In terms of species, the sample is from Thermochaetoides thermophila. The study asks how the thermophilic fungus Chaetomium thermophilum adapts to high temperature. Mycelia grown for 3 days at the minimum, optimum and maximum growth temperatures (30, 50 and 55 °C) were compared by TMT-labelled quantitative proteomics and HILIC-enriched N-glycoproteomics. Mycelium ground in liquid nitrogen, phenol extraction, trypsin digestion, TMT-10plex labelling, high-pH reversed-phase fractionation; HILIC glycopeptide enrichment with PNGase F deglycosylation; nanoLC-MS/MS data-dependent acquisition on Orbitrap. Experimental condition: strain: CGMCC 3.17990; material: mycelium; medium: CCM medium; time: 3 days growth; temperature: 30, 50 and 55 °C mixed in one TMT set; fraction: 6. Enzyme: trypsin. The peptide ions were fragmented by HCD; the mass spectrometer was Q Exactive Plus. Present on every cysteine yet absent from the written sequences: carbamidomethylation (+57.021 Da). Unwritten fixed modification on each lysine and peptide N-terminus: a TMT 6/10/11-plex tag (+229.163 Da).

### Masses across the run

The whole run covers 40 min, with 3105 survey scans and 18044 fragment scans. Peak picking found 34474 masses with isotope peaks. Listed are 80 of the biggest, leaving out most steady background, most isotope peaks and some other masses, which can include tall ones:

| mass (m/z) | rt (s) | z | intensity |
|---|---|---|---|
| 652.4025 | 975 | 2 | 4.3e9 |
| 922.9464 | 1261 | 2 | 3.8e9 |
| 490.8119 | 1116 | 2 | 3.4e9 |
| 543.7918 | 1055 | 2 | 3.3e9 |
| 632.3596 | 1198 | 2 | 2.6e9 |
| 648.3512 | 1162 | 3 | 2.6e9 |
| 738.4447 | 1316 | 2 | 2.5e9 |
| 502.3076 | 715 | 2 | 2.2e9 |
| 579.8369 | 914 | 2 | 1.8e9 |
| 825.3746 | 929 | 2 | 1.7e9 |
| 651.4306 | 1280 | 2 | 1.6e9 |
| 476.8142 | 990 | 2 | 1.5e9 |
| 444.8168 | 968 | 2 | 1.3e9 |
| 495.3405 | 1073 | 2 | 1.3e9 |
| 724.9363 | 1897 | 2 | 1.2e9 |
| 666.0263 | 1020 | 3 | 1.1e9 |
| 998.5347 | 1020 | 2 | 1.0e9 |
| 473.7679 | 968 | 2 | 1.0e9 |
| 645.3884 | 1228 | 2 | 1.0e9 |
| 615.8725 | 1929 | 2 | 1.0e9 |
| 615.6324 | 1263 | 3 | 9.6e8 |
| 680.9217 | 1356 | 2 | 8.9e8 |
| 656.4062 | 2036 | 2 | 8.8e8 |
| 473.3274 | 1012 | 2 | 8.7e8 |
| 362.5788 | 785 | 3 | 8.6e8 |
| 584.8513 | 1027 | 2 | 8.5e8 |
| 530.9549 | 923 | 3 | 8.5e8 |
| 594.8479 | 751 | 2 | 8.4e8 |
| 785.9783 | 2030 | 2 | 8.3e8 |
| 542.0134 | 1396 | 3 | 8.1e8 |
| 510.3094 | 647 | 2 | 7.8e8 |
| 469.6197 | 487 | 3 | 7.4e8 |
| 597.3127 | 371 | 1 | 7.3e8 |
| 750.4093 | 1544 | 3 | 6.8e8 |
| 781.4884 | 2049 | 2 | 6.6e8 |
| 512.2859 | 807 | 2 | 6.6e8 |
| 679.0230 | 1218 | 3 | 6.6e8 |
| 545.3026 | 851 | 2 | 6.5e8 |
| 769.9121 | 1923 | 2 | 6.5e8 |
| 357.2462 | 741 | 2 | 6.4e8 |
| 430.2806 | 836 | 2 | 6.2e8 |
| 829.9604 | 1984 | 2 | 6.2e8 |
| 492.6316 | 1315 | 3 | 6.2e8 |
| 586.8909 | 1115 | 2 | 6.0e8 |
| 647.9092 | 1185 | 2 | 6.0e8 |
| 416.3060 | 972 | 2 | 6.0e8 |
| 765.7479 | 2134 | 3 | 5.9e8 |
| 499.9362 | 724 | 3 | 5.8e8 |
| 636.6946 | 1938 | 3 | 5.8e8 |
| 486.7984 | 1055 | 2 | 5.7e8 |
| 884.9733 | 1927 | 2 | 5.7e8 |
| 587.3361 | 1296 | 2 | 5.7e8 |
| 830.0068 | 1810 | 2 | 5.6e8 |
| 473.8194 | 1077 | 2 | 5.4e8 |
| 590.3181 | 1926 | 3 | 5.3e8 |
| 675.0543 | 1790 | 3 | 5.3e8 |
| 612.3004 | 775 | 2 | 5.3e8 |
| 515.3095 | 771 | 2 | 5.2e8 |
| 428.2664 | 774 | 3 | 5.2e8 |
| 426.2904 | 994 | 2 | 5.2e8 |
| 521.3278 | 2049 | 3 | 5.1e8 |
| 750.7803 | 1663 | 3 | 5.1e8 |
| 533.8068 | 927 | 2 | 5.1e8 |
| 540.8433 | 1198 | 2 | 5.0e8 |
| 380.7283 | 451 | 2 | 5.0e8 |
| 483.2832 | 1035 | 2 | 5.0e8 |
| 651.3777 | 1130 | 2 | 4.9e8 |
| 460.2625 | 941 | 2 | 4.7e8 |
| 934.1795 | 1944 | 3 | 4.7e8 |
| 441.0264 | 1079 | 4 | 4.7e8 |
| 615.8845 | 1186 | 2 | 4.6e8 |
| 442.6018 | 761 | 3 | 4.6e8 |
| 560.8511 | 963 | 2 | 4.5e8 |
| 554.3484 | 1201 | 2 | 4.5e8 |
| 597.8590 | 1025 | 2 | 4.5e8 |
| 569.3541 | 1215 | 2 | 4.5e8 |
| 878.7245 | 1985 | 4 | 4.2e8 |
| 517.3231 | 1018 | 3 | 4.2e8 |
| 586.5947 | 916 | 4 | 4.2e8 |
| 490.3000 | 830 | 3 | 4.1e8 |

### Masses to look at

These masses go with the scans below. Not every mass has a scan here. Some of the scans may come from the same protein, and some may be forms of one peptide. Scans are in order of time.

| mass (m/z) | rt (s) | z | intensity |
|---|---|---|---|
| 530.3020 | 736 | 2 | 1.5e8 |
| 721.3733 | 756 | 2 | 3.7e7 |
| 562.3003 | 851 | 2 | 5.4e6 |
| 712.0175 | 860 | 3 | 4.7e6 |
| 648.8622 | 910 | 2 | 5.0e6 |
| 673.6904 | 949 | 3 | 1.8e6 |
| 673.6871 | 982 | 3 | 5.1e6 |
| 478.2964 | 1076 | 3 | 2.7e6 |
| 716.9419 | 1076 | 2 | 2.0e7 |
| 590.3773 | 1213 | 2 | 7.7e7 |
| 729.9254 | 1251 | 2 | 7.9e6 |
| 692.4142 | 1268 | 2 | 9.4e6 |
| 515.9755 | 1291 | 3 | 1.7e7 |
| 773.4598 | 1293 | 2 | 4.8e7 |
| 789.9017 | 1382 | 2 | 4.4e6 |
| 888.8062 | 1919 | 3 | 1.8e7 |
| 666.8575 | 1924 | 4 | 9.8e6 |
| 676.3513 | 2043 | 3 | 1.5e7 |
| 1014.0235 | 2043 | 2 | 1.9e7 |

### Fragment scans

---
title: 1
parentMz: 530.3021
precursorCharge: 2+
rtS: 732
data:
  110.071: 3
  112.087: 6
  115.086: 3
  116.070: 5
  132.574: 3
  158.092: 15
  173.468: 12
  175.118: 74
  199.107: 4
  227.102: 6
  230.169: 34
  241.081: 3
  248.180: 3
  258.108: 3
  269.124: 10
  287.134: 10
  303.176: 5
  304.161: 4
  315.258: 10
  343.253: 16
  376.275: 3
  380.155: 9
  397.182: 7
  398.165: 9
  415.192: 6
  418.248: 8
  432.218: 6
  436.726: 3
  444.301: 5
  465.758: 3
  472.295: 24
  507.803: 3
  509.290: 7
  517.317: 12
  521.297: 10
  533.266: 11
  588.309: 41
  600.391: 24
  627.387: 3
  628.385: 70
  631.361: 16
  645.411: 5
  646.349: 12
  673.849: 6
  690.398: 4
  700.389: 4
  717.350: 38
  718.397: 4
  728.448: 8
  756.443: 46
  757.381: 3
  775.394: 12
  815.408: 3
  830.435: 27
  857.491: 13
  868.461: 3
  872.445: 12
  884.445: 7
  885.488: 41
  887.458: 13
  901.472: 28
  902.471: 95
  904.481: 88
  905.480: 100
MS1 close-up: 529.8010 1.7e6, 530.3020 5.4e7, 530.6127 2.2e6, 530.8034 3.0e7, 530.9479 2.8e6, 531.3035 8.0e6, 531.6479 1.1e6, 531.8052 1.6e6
Annotation:
175.12  y(1)
304.16  y(2)
432.22  y(3)
588.31  y(5)
717.35  y(6)
343.25  b(1)
472.30  b(2)
628.39  b(4)
756.44  b(5)
885.49  b(6)
158.09  y(1)-NH3
287.13  y(2)-NH3
415.19  y(3)-NH3
868.46  b(6)-NH3
315.26  a(1)
444.30  a(2)
600.39  a(4)
728.45  a(5)
857.49  a(6)
521.30  prec-H2O++
112.09  imm R-NH3
230.17  tag ion
Best hit: LEGVQER
Estimated confidence: 95%
Protein: argininosuccinate lyase (CTHT_0047460, G0S9W9, Chaetomium thermophilum)

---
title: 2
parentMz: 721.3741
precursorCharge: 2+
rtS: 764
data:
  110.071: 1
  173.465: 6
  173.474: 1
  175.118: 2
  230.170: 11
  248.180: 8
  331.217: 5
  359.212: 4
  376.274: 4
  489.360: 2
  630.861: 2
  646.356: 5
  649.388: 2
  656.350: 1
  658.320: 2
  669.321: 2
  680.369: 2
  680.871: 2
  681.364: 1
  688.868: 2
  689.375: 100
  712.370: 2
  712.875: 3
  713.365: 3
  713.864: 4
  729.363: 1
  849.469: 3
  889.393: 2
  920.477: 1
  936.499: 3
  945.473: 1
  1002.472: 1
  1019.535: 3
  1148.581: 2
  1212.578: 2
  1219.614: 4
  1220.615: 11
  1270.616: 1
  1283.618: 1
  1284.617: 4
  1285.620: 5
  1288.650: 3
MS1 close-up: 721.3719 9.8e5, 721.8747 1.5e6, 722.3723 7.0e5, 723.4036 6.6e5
Annotation:
376.27  y(1)
489.36  y(2)
649.39  y(3)
849.47  y(5)
936.50  y(6)
359.21  b(1)
1019.54  y(7)-CH4SO
658.32  b(4)-CH4SO
729.36  b(5)-CH4SO
889.39  b(6)-CH4SO
1002.47  b(7)-CH4SO
331.22  a(1)
689.38  prec-CH4SO++
712.37  prec-H2O++
230.17  tag ion
Best hit: EM(ox)SEACLK
Estimated confidence: 90%
Protein: Pyruvate kinase (CTHT_0017880, G0S2N6, Chaetomium thermophilum)

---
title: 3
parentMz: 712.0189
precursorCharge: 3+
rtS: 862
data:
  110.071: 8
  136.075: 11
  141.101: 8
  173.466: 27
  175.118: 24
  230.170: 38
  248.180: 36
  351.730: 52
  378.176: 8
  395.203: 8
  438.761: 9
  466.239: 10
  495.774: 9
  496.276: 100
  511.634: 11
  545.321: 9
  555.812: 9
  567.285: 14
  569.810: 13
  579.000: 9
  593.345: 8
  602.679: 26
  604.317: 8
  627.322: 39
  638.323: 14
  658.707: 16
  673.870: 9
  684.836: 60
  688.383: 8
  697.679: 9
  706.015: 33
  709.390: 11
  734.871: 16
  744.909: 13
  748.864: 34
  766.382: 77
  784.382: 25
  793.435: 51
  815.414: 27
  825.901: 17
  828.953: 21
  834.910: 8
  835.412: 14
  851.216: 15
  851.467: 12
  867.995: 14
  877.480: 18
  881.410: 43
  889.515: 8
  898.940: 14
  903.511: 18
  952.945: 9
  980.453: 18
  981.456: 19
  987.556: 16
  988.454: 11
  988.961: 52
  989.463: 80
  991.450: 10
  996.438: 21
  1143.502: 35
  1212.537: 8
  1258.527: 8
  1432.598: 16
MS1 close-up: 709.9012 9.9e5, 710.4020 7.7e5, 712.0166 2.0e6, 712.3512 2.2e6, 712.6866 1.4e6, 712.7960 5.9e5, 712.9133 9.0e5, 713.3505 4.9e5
Annotation:
175.12  y(1)
395.20  y(3)
466.24  y(4)
567.29  y(5)
638.32  y(6)
766.38  y(8)
881.41  y(9)
996.44  y(10)
1143.50  y(11)
1258.53  y(12)
1432.60  y(14)
351.73  b(2)++
438.76  b(4)++
496.28  b(5)++
569.81  b(6)++
627.32  b(7)++
684.84  b(8)++
748.86  b(10)++
784.38  b(11)++
834.91  b(12)++
898.94  b(14)++
378.18  y(3)-NH3
825.90  b(12)-H2O++
706.02  prec-H2O+++
136.08  imm Y
230.17  tag ion
835.41  b(12)++ isotope
Best hit: KDSSDFDDGAATAGYR
Estimated confidence: 99%
Protein: Nucleoporin NUP82 (NUP82, G0S4F3, Chaetomium thermophilum)

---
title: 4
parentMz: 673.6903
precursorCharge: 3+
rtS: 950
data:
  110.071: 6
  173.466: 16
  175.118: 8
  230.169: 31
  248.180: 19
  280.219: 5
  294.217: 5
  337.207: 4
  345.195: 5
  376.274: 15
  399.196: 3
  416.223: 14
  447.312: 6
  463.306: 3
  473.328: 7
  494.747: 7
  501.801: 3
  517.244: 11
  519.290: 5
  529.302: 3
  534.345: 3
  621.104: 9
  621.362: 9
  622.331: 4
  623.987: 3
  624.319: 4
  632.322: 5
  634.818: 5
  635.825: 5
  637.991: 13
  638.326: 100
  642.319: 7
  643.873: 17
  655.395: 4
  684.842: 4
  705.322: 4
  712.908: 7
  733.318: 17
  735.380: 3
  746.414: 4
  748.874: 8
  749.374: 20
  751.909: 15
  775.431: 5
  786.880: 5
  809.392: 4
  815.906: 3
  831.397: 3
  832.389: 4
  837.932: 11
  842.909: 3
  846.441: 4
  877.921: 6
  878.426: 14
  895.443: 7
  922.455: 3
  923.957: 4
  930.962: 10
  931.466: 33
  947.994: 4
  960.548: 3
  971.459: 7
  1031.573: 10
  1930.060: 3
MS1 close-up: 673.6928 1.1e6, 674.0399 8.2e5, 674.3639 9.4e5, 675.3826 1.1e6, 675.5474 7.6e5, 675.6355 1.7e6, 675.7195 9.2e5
Annotation:
376.27  y(1)
447.31  y(2)
337.21  y(4)++
1031.57  y(7)
643.87  y(9)++
751.91  y(11)++
837.93  y(13)++
345.20  b(1)
517.24  b(3)
733.32  b(5)
832.39  b(6)
494.75  b(7)++
786.88  b(12)++
655.40  y(4)-H2O
971.46  b(7)-NH3
705.32  a(5)
230.17  tag ion
Best hit: N(deam)GDSEVRPFNPEAK
Estimated confidence: 99%
Protein: Nucleoporin NUP159 (NUP159, G0SBS8, Chaetomium thermophilum)

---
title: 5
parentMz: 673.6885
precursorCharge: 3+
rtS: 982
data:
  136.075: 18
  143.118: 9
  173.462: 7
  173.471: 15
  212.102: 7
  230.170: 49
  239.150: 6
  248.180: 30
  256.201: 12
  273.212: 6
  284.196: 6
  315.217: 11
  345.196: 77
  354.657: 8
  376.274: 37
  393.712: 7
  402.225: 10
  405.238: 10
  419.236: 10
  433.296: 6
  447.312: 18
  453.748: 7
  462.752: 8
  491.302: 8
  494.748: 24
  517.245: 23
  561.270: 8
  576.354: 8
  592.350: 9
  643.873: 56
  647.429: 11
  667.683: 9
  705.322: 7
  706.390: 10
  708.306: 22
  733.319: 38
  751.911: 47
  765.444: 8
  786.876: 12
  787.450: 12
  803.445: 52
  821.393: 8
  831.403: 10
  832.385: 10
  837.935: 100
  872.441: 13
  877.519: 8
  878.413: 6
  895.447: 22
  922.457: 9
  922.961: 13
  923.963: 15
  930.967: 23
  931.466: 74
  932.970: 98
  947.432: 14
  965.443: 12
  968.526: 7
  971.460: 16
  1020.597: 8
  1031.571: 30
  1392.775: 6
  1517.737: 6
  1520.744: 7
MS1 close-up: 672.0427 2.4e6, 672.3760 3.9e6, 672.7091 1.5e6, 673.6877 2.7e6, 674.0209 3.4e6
The same precursor as scan 4. Shared peaks include scan 4's b(7)++, b(12)++, y(1), y(2), y(7), y(9)++, y(11)++ and y(13)++.
Annotation:
376.27  y(1)
447.31  y(2)
576.35  y(3)
787.45  y(5)
1031.57  y(7)
643.87  y(9)++
751.91  y(11)++
837.94  y(13)++
345.20  b(1)
517.25  b(3)
733.32  b(5)
832.39  b(6)
494.75  b(7)++
786.88  b(12)++
971.46  b(7)-NH3
705.32  a(5)
667.68  prec-H2O+++
212.10  NP internal
230.17  tag ion
Best hit: N(deam)GDSEVRPFNPEAK
Estimated confidence: 99%
Protein: Nucleoporin NUP159 (NUP159, G0SBS8, Chaetomium thermophilum)

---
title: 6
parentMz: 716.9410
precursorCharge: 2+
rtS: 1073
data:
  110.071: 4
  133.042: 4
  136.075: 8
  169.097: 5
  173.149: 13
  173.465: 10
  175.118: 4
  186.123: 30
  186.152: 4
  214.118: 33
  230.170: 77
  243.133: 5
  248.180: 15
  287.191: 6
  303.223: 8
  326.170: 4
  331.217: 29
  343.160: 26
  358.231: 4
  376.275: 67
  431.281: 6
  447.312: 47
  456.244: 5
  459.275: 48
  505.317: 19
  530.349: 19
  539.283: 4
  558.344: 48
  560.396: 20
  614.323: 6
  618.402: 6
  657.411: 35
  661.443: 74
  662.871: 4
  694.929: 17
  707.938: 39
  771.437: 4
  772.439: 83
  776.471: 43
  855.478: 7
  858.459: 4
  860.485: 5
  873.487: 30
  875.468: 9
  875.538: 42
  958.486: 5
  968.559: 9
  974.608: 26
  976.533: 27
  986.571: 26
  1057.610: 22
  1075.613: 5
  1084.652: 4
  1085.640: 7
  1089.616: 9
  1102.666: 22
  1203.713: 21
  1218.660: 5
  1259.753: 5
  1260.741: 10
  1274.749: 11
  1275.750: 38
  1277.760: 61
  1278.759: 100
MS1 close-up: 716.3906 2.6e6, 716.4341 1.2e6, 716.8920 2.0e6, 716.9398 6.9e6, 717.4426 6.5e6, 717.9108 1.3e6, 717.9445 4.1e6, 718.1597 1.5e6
Annotation:
376.28  y(1)
447.31  y(2)
560.40  y(3)
661.44  y(4)
776.47  y(5)
875.54  y(6)
974.61  y(7)
1102.67  y(8)
331.22  b(1)
459.28  b(2)
558.34  b(3)
657.41  b(4)
772.44  b(5)
873.49  b(6)
986.57  b(7)
1057.61  b(8)
1084.65  y(8)-H2O
1085.64  y(8)-NH3
855.48  b(6)-H2O
968.56  b(7)-H2O
303.22  a(1)
431.28  a(2)
530.35  a(3)
707.94  prec-H2O++
230.17  tag ion
Best hit: TQVVDTIAK
Estimated confidence: 99%
Protein: 6-phosphogluconate dehydrogenase NADP-binding domain-containing protein (CTHT_0032980, G0S5H5, Chaetomium thermophilum)

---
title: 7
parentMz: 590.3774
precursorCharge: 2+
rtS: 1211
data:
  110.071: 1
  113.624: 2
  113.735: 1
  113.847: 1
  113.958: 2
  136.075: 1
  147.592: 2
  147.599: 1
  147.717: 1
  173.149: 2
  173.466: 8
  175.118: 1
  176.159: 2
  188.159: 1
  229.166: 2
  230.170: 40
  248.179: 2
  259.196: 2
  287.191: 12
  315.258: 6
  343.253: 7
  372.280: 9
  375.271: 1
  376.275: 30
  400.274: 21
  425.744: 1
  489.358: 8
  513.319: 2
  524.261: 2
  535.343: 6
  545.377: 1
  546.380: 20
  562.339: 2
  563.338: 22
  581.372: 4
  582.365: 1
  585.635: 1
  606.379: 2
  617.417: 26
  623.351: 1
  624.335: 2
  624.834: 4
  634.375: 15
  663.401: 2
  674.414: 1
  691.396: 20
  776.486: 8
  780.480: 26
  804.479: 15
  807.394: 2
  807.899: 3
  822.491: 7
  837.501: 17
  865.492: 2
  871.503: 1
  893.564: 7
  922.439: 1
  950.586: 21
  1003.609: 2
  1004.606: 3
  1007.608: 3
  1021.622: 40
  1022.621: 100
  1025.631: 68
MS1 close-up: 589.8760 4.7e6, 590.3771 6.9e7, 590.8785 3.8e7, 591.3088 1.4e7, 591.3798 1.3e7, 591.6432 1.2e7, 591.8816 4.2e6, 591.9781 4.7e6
Annotation:
376.28  y(1)
489.36  y(2)
546.38  y(3)
617.42  y(4)
780.48  y(5)
893.56  y(6)
287.19  b(1)
400.27  b(2)
563.34  b(3)
634.38  b(4)
691.40  b(5)
804.48  b(6)
259.20  a(1)
372.28  a(2)
535.34  a(3)
606.38  a(4)
663.40  a(5)
776.49  a(6)
581.37  prec-H2O++
136.08  imm Y
230.17  tag ion
Best hit: GLYAGIK
Estimated confidence: 99%
Protein: Ysc84 actin-binding domain-containing protein (CTHT_0020290, G0S3A4, Chaetomium thermophilum)

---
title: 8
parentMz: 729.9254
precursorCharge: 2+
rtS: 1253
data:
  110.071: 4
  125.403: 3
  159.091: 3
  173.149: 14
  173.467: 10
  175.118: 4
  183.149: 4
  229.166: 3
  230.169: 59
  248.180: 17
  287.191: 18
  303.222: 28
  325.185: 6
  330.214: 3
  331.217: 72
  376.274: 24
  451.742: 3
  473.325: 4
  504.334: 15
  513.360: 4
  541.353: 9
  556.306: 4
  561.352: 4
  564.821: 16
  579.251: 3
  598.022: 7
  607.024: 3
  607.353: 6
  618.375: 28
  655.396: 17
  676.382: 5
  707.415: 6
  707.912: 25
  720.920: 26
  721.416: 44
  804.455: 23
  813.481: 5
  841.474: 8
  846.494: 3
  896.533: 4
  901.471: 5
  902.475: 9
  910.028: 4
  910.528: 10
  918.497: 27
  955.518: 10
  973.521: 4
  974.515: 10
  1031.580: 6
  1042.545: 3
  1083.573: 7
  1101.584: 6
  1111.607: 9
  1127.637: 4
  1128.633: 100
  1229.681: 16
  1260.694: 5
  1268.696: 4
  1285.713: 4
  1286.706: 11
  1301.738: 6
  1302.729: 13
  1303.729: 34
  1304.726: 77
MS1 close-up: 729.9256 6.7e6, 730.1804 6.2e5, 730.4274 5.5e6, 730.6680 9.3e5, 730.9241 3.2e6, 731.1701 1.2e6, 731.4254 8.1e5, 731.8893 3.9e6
Annotation:
376.27  y(1)
504.33  y(2)
618.38  y(3)
804.46  y(4)
918.50  y(5)
1031.58  y(6)
1128.63  y(7)
564.82  y(7)++
331.22  b(1)
541.35  b(3)
655.40  b(4)
841.47  b(5)
955.52  b(6)
1083.57  b(7)
901.47  y(5)-NH3
1111.61  y(7)-NH3
556.31  y(7)-NH3++
303.22  a(1)
513.36  a(3)
813.48  a(5)
720.92  prec-H2O++
721.42  prec-NH3++
325.19  PLN internal
159.09  imm W
230.17  tag ion
Best hit: TPLNWNQK
Estimated confidence: 99%
Protein: alpha-glucosidase (CTHT_0031850, G0S4V9, Chaetomium thermophilum)

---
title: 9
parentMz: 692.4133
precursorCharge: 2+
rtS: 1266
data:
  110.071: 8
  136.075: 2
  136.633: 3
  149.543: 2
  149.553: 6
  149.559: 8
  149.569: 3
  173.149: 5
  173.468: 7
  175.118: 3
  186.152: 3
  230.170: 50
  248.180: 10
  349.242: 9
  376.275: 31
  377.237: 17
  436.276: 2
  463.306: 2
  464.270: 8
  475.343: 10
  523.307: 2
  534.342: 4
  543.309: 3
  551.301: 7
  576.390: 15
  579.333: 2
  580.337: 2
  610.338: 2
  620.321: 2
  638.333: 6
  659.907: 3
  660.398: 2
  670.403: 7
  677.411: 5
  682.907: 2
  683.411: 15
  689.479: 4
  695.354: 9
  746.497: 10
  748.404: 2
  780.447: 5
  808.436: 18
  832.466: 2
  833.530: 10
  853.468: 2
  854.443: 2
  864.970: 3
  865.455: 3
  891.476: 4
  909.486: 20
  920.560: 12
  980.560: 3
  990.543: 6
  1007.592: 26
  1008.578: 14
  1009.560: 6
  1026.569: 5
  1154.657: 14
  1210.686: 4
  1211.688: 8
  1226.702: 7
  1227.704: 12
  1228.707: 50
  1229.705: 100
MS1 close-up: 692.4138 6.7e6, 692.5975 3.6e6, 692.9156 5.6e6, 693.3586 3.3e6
Annotation:
376.28  y(1)
475.34  y(2)
576.39  y(3)
689.48  y(4)
746.50  y(5)
833.53  y(6)
920.56  y(7)
1007.59  y(8)
377.24  b(1)
464.27  b(2)
551.30  b(3)
638.33  b(4)
695.35  b(5)
808.44  b(6)
909.49  b(7)
620.32  b(4)-H2O
891.48  b(7)-H2O
990.54  b(8)-H2O
349.24  a(1)
436.28  a(2)
523.31  a(3)
610.34  a(4)
780.45  a(6)
683.41  prec-H2O++
230.17  tag ion
Best hit: FSSSGLTVK
Estimated confidence: 99%
Protein: alpha-glucosidase (CTHT_0031850, G0S4V9, Chaetomium thermophilum)

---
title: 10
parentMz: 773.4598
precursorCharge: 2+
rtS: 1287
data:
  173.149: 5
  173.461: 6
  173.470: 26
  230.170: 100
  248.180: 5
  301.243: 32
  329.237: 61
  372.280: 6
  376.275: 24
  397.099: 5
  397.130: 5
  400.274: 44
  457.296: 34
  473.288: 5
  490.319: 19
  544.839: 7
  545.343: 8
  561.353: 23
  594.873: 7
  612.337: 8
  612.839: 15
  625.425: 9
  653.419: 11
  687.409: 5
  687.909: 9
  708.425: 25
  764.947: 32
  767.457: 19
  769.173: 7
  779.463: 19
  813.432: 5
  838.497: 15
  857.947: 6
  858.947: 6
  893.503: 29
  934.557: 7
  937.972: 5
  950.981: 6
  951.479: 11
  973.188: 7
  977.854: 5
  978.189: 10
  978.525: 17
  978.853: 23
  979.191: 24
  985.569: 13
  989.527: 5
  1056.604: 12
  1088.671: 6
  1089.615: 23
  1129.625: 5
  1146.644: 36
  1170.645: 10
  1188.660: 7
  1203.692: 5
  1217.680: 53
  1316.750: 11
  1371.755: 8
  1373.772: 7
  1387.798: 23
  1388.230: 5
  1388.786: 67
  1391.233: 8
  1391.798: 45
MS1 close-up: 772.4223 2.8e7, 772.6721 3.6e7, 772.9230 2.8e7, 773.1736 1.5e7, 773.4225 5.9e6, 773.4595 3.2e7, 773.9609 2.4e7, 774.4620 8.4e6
Annotation:
376.28  y(1)
490.32  y(2)
561.35  y(3)
708.43  y(4)
779.46  y(5)
893.50  y(6)
1089.62  y(8)
1146.64  y(9)
1217.68  y(10)
329.24  b(1)
400.27  b(2)
457.30  b(3)
653.42  b(5)
767.46  b(6)
838.50  b(7)
985.57  b(8)
1056.60  b(9)
1170.65  b(10)
473.29  y(2)-NH3
1129.63  y(9)-NH3
301.24  a(1)
372.28  a(2)
625.43  a(5)
764.95  prec-NH3++
230.17  tag ion
Best hit: VAGPVNAFANK
Estimated confidence: 99%
Protein: Ysc84 actin-binding domain-containing protein (CTHT_0020290, G0S3A4, Chaetomium thermophilum)

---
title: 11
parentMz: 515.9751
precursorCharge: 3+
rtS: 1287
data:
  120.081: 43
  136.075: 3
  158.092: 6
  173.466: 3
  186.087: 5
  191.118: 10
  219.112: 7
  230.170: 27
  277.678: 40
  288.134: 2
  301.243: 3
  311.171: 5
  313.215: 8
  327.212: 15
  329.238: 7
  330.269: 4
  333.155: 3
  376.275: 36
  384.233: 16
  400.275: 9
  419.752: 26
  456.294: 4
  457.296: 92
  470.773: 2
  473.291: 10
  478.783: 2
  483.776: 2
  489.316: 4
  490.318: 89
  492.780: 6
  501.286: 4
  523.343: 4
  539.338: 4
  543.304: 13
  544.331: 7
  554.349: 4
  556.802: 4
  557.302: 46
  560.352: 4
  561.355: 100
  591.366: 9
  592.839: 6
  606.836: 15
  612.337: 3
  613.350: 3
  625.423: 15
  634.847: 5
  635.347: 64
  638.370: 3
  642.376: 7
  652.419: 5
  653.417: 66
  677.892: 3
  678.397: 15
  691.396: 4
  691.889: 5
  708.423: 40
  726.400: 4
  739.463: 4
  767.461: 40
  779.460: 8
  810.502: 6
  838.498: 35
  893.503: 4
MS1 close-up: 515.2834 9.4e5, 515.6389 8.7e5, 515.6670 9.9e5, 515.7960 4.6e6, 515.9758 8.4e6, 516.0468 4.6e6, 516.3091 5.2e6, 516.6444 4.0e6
Same neutral mass as scan 10, in a different charge state and at about the same time. The peaks in common include that scan's b(6), b(7), y(1), y(2), y(3), y(4), y(5) and y(6).
Annotation:
376.28  y(1)
490.32  y(2)
561.36  y(3)
708.42  y(4)
779.46  y(5)
893.50  y(6)
329.24  b(1)
400.28  b(2)
457.30  b(3)
554.35  b(4)
653.42  b(5)
767.46  b(6)
838.50  b(7)
473.29  y(2)-NH3
544.33  y(3)-NH3
691.40  y(4)-NH3
301.24  a(1)
625.42  a(5)
739.46  a(6)
810.50  a(7)
158.09  NA-CO internal
186.09  NA internal
191.12  AF-CO internal
219.11  AF internal
311.17  PVN internal
333.16  NAF internal
120.08  imm F
230.17  tag ion
Best hit: VAGPVNAFANK
Estimated confidence: 99%
Protein: Ysc84 actin-binding domain-containing protein (CTHT_0020290, G0S3A4, Chaetomium thermophilum)

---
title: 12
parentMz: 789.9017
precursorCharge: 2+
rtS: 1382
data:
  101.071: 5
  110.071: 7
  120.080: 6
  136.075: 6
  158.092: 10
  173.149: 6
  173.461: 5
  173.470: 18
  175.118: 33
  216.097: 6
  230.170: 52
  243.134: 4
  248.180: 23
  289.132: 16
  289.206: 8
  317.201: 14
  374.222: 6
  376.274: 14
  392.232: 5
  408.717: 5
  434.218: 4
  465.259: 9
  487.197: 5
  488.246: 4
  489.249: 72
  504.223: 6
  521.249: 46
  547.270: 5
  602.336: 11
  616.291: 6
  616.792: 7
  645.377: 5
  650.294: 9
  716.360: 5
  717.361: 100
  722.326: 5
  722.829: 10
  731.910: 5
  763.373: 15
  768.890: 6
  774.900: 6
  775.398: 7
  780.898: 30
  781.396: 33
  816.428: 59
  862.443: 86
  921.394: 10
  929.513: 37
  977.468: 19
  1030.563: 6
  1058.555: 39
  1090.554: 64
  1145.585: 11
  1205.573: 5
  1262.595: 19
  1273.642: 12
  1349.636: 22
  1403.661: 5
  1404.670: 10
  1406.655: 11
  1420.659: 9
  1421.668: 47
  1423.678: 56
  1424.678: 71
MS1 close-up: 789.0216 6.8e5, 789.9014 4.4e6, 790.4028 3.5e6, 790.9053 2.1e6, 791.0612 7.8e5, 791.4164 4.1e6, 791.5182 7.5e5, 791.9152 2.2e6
Annotation:
175.12  y(1)
434.22  y(3)
521.25  y(4)
650.29  y(5)
763.37  y(6)
862.44  y(7)
977.47  y(8)
1090.55  y(9)
1205.57  y(10)
1262.60  y(11)
317.20  b(1)
374.22  b(2)
489.25  b(3)
602.34  b(4)
717.36  b(5)
816.43  b(6)
929.51  b(7)
1058.56  b(8)
1145.59  b(9)
1273.64  b(10)
158.09  y(1)-NH3
289.13  y(2)-NH3
504.22  y(4)-NH3
289.21  a(1)
1030.56  a(8)
780.90  prec-H2O++
781.40  prec-NH3++
216.10  SQ internal
243.13  LE internal
101.07  imm Q
230.17  tag ion
Best hit: SGDIDVLESQMR
Estimated confidence: 99%
Protein: Nucleoporin NUP159 (NUP159, G0SBS8, Chaetomium thermophilum)

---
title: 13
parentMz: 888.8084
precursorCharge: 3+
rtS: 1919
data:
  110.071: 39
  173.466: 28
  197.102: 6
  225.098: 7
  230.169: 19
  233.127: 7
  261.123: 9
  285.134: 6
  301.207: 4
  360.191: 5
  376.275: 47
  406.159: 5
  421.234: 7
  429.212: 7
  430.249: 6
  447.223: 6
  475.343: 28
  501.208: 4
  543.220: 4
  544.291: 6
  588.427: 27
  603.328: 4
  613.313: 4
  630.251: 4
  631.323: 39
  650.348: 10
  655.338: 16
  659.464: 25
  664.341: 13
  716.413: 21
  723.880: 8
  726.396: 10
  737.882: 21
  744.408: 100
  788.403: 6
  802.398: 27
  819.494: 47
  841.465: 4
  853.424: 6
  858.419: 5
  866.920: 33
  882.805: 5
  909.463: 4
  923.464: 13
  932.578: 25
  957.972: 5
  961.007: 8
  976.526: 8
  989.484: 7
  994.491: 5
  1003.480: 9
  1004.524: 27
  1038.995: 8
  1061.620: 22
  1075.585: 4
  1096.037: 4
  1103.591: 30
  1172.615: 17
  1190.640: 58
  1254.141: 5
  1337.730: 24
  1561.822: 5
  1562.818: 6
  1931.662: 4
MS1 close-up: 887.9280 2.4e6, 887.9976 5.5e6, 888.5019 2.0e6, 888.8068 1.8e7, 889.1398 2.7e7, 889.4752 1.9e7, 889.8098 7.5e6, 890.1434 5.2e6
Annotation:
376.28  y(1)
475.34  y(2)
588.43  y(3)
659.46  y(4)
819.49  y(5)
932.58  y(6)
1061.62  y(7)
1337.73  y(9)
1561.82  y(11)
961.01  y(14)++
301.21  b(1)
430.25  b(2)
544.29  b(3)
631.32  b(4)
744.41  b(5)
841.47  b(6)
1004.52  b(7)
1103.59  b(8)
664.34  b(10)++
737.88  b(11)++
802.40  b(12)++
866.92  b(13)++
923.46  b(14)++
1003.48  b(15)++
1039.00  b(16)++
613.31  b(4)-H2O
726.40  b(5)-H2O
1172.62  b(9)-H2O
655.34  b(10)-H2O++
603.33  a(4)
716.41  a(5)
976.53  a(7)
882.81  prec-H2O+++
197.10  SH-CO internal
225.10  SH internal
233.13  PY-CO internal
261.12  PY internal
285.13  HF internal
360.19  PYV internal
406.16  FEE internal
447.22  PYVS internal
501.21  SHFE internal
543.22  HFEE internal
110.07  imm H
230.17  tag ion
1562.82  y(11) isotope
Best hit: AENSIPYVSHFEELCALVK
Estimated confidence: 99%
Protein: Pyruvate kinase (CTHT_0017880, G0S2N6, Chaetomium thermophilum)

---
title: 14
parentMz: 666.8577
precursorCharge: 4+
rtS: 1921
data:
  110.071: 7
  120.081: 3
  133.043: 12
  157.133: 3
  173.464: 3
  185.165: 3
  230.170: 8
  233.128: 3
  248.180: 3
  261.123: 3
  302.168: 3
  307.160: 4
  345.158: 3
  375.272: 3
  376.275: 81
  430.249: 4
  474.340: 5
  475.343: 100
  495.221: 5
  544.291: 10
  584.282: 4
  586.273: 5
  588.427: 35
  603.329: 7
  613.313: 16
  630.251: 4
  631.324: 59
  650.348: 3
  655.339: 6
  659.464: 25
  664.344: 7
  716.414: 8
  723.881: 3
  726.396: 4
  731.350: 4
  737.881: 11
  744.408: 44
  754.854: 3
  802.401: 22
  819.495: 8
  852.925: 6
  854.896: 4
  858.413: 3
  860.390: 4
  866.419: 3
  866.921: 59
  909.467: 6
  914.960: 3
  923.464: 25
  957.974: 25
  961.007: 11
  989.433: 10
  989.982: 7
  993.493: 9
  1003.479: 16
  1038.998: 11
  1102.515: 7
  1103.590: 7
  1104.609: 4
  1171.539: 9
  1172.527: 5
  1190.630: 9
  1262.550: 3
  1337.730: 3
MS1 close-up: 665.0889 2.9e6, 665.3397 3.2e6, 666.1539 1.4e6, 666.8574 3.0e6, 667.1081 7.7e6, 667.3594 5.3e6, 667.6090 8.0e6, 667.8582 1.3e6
The same neutral mass as scan 13, in a different charge state and at about the same time. Shared peaks include that scan's b(16)++, y(1), y(2), y(3), y(4), y(5), y(9) and y(14)++.
Annotation:
376.28  y(1)
475.34  y(2)
588.43  y(3)
659.46  y(4)
819.50  y(5)
1337.73  y(9)
961.01  y(14)++
430.25  b(2)
544.29  b(3)
631.32  b(4)
744.41  b(5)
1103.59  b(8)
1190.63  b(9)
664.34  b(10)++
737.88  b(11)++
802.40  b(12)++
866.92  b(13)++
923.46  b(14)++
1003.48  b(15)++
1039.00  b(16)++
613.31  b(4)-H2O
726.40  b(5)-H2O
655.34  b(10)-H2O++
858.41  b(13)-NH3++
603.33  a(4)
716.41  a(5)
233.13  PY-CO internal
261.12  PY internal
345.16  LCA internal
584.28  PYVSH internal
731.35  PYVSHF internal
110.07  imm H
120.08  imm F
133.04  imm C(cam)
230.17  tag ion
Best hit: AENSIPYVSHFEELCALVK
Estimated confidence: 99%
Protein: Pyruvate kinase (CTHT_0017880, G0S2N6, Chaetomium thermophilum)

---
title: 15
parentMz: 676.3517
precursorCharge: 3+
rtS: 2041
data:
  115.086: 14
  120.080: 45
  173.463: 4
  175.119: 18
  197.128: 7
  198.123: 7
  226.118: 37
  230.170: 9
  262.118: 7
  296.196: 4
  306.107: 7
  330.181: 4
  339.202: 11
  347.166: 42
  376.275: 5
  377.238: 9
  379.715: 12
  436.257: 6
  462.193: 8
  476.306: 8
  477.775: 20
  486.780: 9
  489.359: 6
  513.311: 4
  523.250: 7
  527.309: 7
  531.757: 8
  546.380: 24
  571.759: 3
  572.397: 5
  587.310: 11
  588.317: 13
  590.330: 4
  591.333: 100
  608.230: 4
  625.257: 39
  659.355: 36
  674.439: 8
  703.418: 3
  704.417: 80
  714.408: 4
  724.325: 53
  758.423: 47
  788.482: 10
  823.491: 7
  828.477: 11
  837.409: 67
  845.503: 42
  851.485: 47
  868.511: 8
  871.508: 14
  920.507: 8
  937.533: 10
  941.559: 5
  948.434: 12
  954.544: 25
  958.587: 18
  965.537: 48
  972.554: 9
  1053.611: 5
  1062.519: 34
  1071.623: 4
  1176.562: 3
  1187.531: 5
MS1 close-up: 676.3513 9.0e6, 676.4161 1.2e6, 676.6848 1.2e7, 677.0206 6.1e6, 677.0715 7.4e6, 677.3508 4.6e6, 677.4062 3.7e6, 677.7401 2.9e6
Annotation:
175.12  y(1)
347.17  y(3)
462.19  y(4)
625.26  y(5)
724.33  y(6)
837.41  y(7)
1062.52  y(9)
1176.56  y(10)
377.24  b(1)
476.31  b(2)
591.33  b(3)
704.42  b(4)
851.49  b(5)
608.23  y(5)-NH3
948.43  y(8)-NH3
523.25  y(9)-NH3++
823.49  a(5)
198.12  PQ-CO internal
226.12  PQ internal
262.12  FN internal
339.20  PQL internal
120.08  imm F
230.17  tag ion
Best hit: FVDIFNPQLVYDGDR
Estimated confidence: 99%
Protein: alpha-glucosidase (CTHT_0031850, G0S4V9, Chaetomium thermophilum)

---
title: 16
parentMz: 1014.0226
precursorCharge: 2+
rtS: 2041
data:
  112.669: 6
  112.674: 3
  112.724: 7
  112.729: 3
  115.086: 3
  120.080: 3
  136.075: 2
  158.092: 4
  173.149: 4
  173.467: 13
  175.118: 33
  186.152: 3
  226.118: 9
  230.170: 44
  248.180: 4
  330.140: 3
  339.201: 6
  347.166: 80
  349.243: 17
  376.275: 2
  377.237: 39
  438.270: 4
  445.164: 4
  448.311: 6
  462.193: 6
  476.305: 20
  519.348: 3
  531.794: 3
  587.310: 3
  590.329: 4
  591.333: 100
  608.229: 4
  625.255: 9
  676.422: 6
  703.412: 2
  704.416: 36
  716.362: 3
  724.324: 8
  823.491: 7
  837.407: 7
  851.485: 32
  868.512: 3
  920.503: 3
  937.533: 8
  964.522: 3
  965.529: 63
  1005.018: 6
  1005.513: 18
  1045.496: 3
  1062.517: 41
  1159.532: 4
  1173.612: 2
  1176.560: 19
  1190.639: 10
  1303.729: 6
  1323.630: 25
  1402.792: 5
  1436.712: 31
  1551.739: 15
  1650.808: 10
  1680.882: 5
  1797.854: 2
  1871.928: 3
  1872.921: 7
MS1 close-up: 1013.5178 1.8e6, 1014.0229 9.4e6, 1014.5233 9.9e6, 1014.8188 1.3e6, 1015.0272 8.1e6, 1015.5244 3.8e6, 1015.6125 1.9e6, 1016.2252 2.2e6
Same neutral mass as scan 15, in a different charge state and at about the same time. Recurring here: scan 15's y(1), y(3), y(4), y(5), y(6), y(7), y(9) and y(10).
Annotation:
175.12  y(1)
347.17  y(3)
462.19  y(4)
625.26  y(5)
724.32  y(6)
837.41  y(7)
1062.52  y(9)
1176.56  y(10)
1323.63  y(11)
1436.71  y(12)
1551.74  y(13)
1650.81  y(14)
377.24  b(1)
476.31  b(2)
591.33  b(3)
704.42  b(4)
851.49  b(5)
965.53  b(6)
1190.64  b(8)
1303.73  b(9)
1402.79  b(10)
1680.88  b(12)
158.09  y(1)-NH3
330.14  y(3)-NH3
445.16  y(4)-NH3
608.23  y(5)-NH3
1045.50  y(9)-NH3
1159.53  y(10)-NH3
1173.61  b(8)-NH3
349.24  a(1)
448.31  a(2)
676.42  a(4)
823.49  a(5)
937.53  a(6)
1005.02  prec-H2O++
1005.51  prec-NH3++
226.12  PQ internal
339.20  PQL internal
438.27  PQLV internal
716.36  PQLVYD internal
120.08  imm F
136.08  imm Y
230.17  tag ion
Best hit: FVDIFNPQLVYDGDR
Estimated confidence: 99%
Protein: alpha-glucosidase (CTHT_0031850, G0S4V9, Chaetomium thermophilum)

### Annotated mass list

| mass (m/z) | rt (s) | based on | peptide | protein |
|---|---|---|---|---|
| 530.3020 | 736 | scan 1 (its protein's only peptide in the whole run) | LEGVQER | argininosuccinate lyase (G0S9W9) (rests on one peptide) |
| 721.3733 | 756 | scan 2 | EM(ox)SEACLK | Pyruvate kinase (G0S2N6) |
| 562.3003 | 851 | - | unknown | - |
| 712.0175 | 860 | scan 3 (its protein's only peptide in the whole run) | KDSSDFDDGAATAGYR | NUP82 (rests on one peptide) |
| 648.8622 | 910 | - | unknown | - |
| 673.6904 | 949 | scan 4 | N(deam)GDSEVRPFNPEAK | NUP159 |
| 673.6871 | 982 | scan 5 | N(deam)GDSEVRPFNPEAK | NUP159 |
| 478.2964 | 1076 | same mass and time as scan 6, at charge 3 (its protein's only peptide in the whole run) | TQVVDTIAK | 6-phosphogluconate dehydrogenase NADP-binding domain-containing protein (G0S5H5) (rests on one peptide) |
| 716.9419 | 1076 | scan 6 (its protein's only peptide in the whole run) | TQVVDTIAK | 6-phosphogluconate dehydrogenase NADP-binding domain-containing protein (G0S5H5) (rests on one peptide) |
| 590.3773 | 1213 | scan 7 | GLYAGIK | Ysc84 actin-binding domain-containing protein (G0S3A4) |
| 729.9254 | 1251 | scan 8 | TPLNWNQK | alpha-glucosidase (G0S4V9) |
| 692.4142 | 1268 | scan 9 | FSSSGLTVK | alpha-glucosidase (G0S4V9) |
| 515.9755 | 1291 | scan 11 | VAGPVNAFANK | Ysc84 actin-binding domain-containing protein (G0S3A4) |
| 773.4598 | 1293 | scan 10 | VAGPVNAFANK | Ysc84 actin-binding domain-containing protein (G0S3A4) |
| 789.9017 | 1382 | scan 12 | SGDIDVLESQMR | NUP159 |
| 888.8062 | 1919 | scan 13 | AENSIPYVSHFEELCALVK | Pyruvate kinase (G0S2N6) |
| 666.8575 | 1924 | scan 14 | AENSIPYVSHFEELCALVK | Pyruvate kinase (G0S2N6) |
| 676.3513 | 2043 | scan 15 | FVDIFNPQLVYDGDR | alpha-glucosidase (G0S4V9) |
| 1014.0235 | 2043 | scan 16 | FVDIFNPQLVYDGDR | alpha-glucosidase (G0S4V9) |

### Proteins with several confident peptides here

- Scans 2, 13 and 14: 2 peptides of Pyruvate kinase (CTHT_0017880, G0S2N6, Chaetomium thermophilum). These scans cover residues 360-386 of its 528 residues.
- Scans 4, 5 and 12: 2 peptides of Nucleoporin NUP159 (NUP159, G0SBS8, Chaetomium thermophilum). These scans cover residues 91-104 and 1348-1359 of its 1481 residues.
- Scans 7, 10 and 11: 2 peptides of Ysc84 actin-binding domain-containing protein (CTHT_0020290, G0S3A4, Chaetomium thermophilum). These scans cover residues 118-128 and 348-354 of its 540 residues.
- Scans 8, 9, 15 and 16: 3 peptides of alpha-glucosidase (CTHT_0031850, G0S4V9, Chaetomium thermophilum). These scans cover residues 91-99, 561-575 and 652-659 of its 831 residues.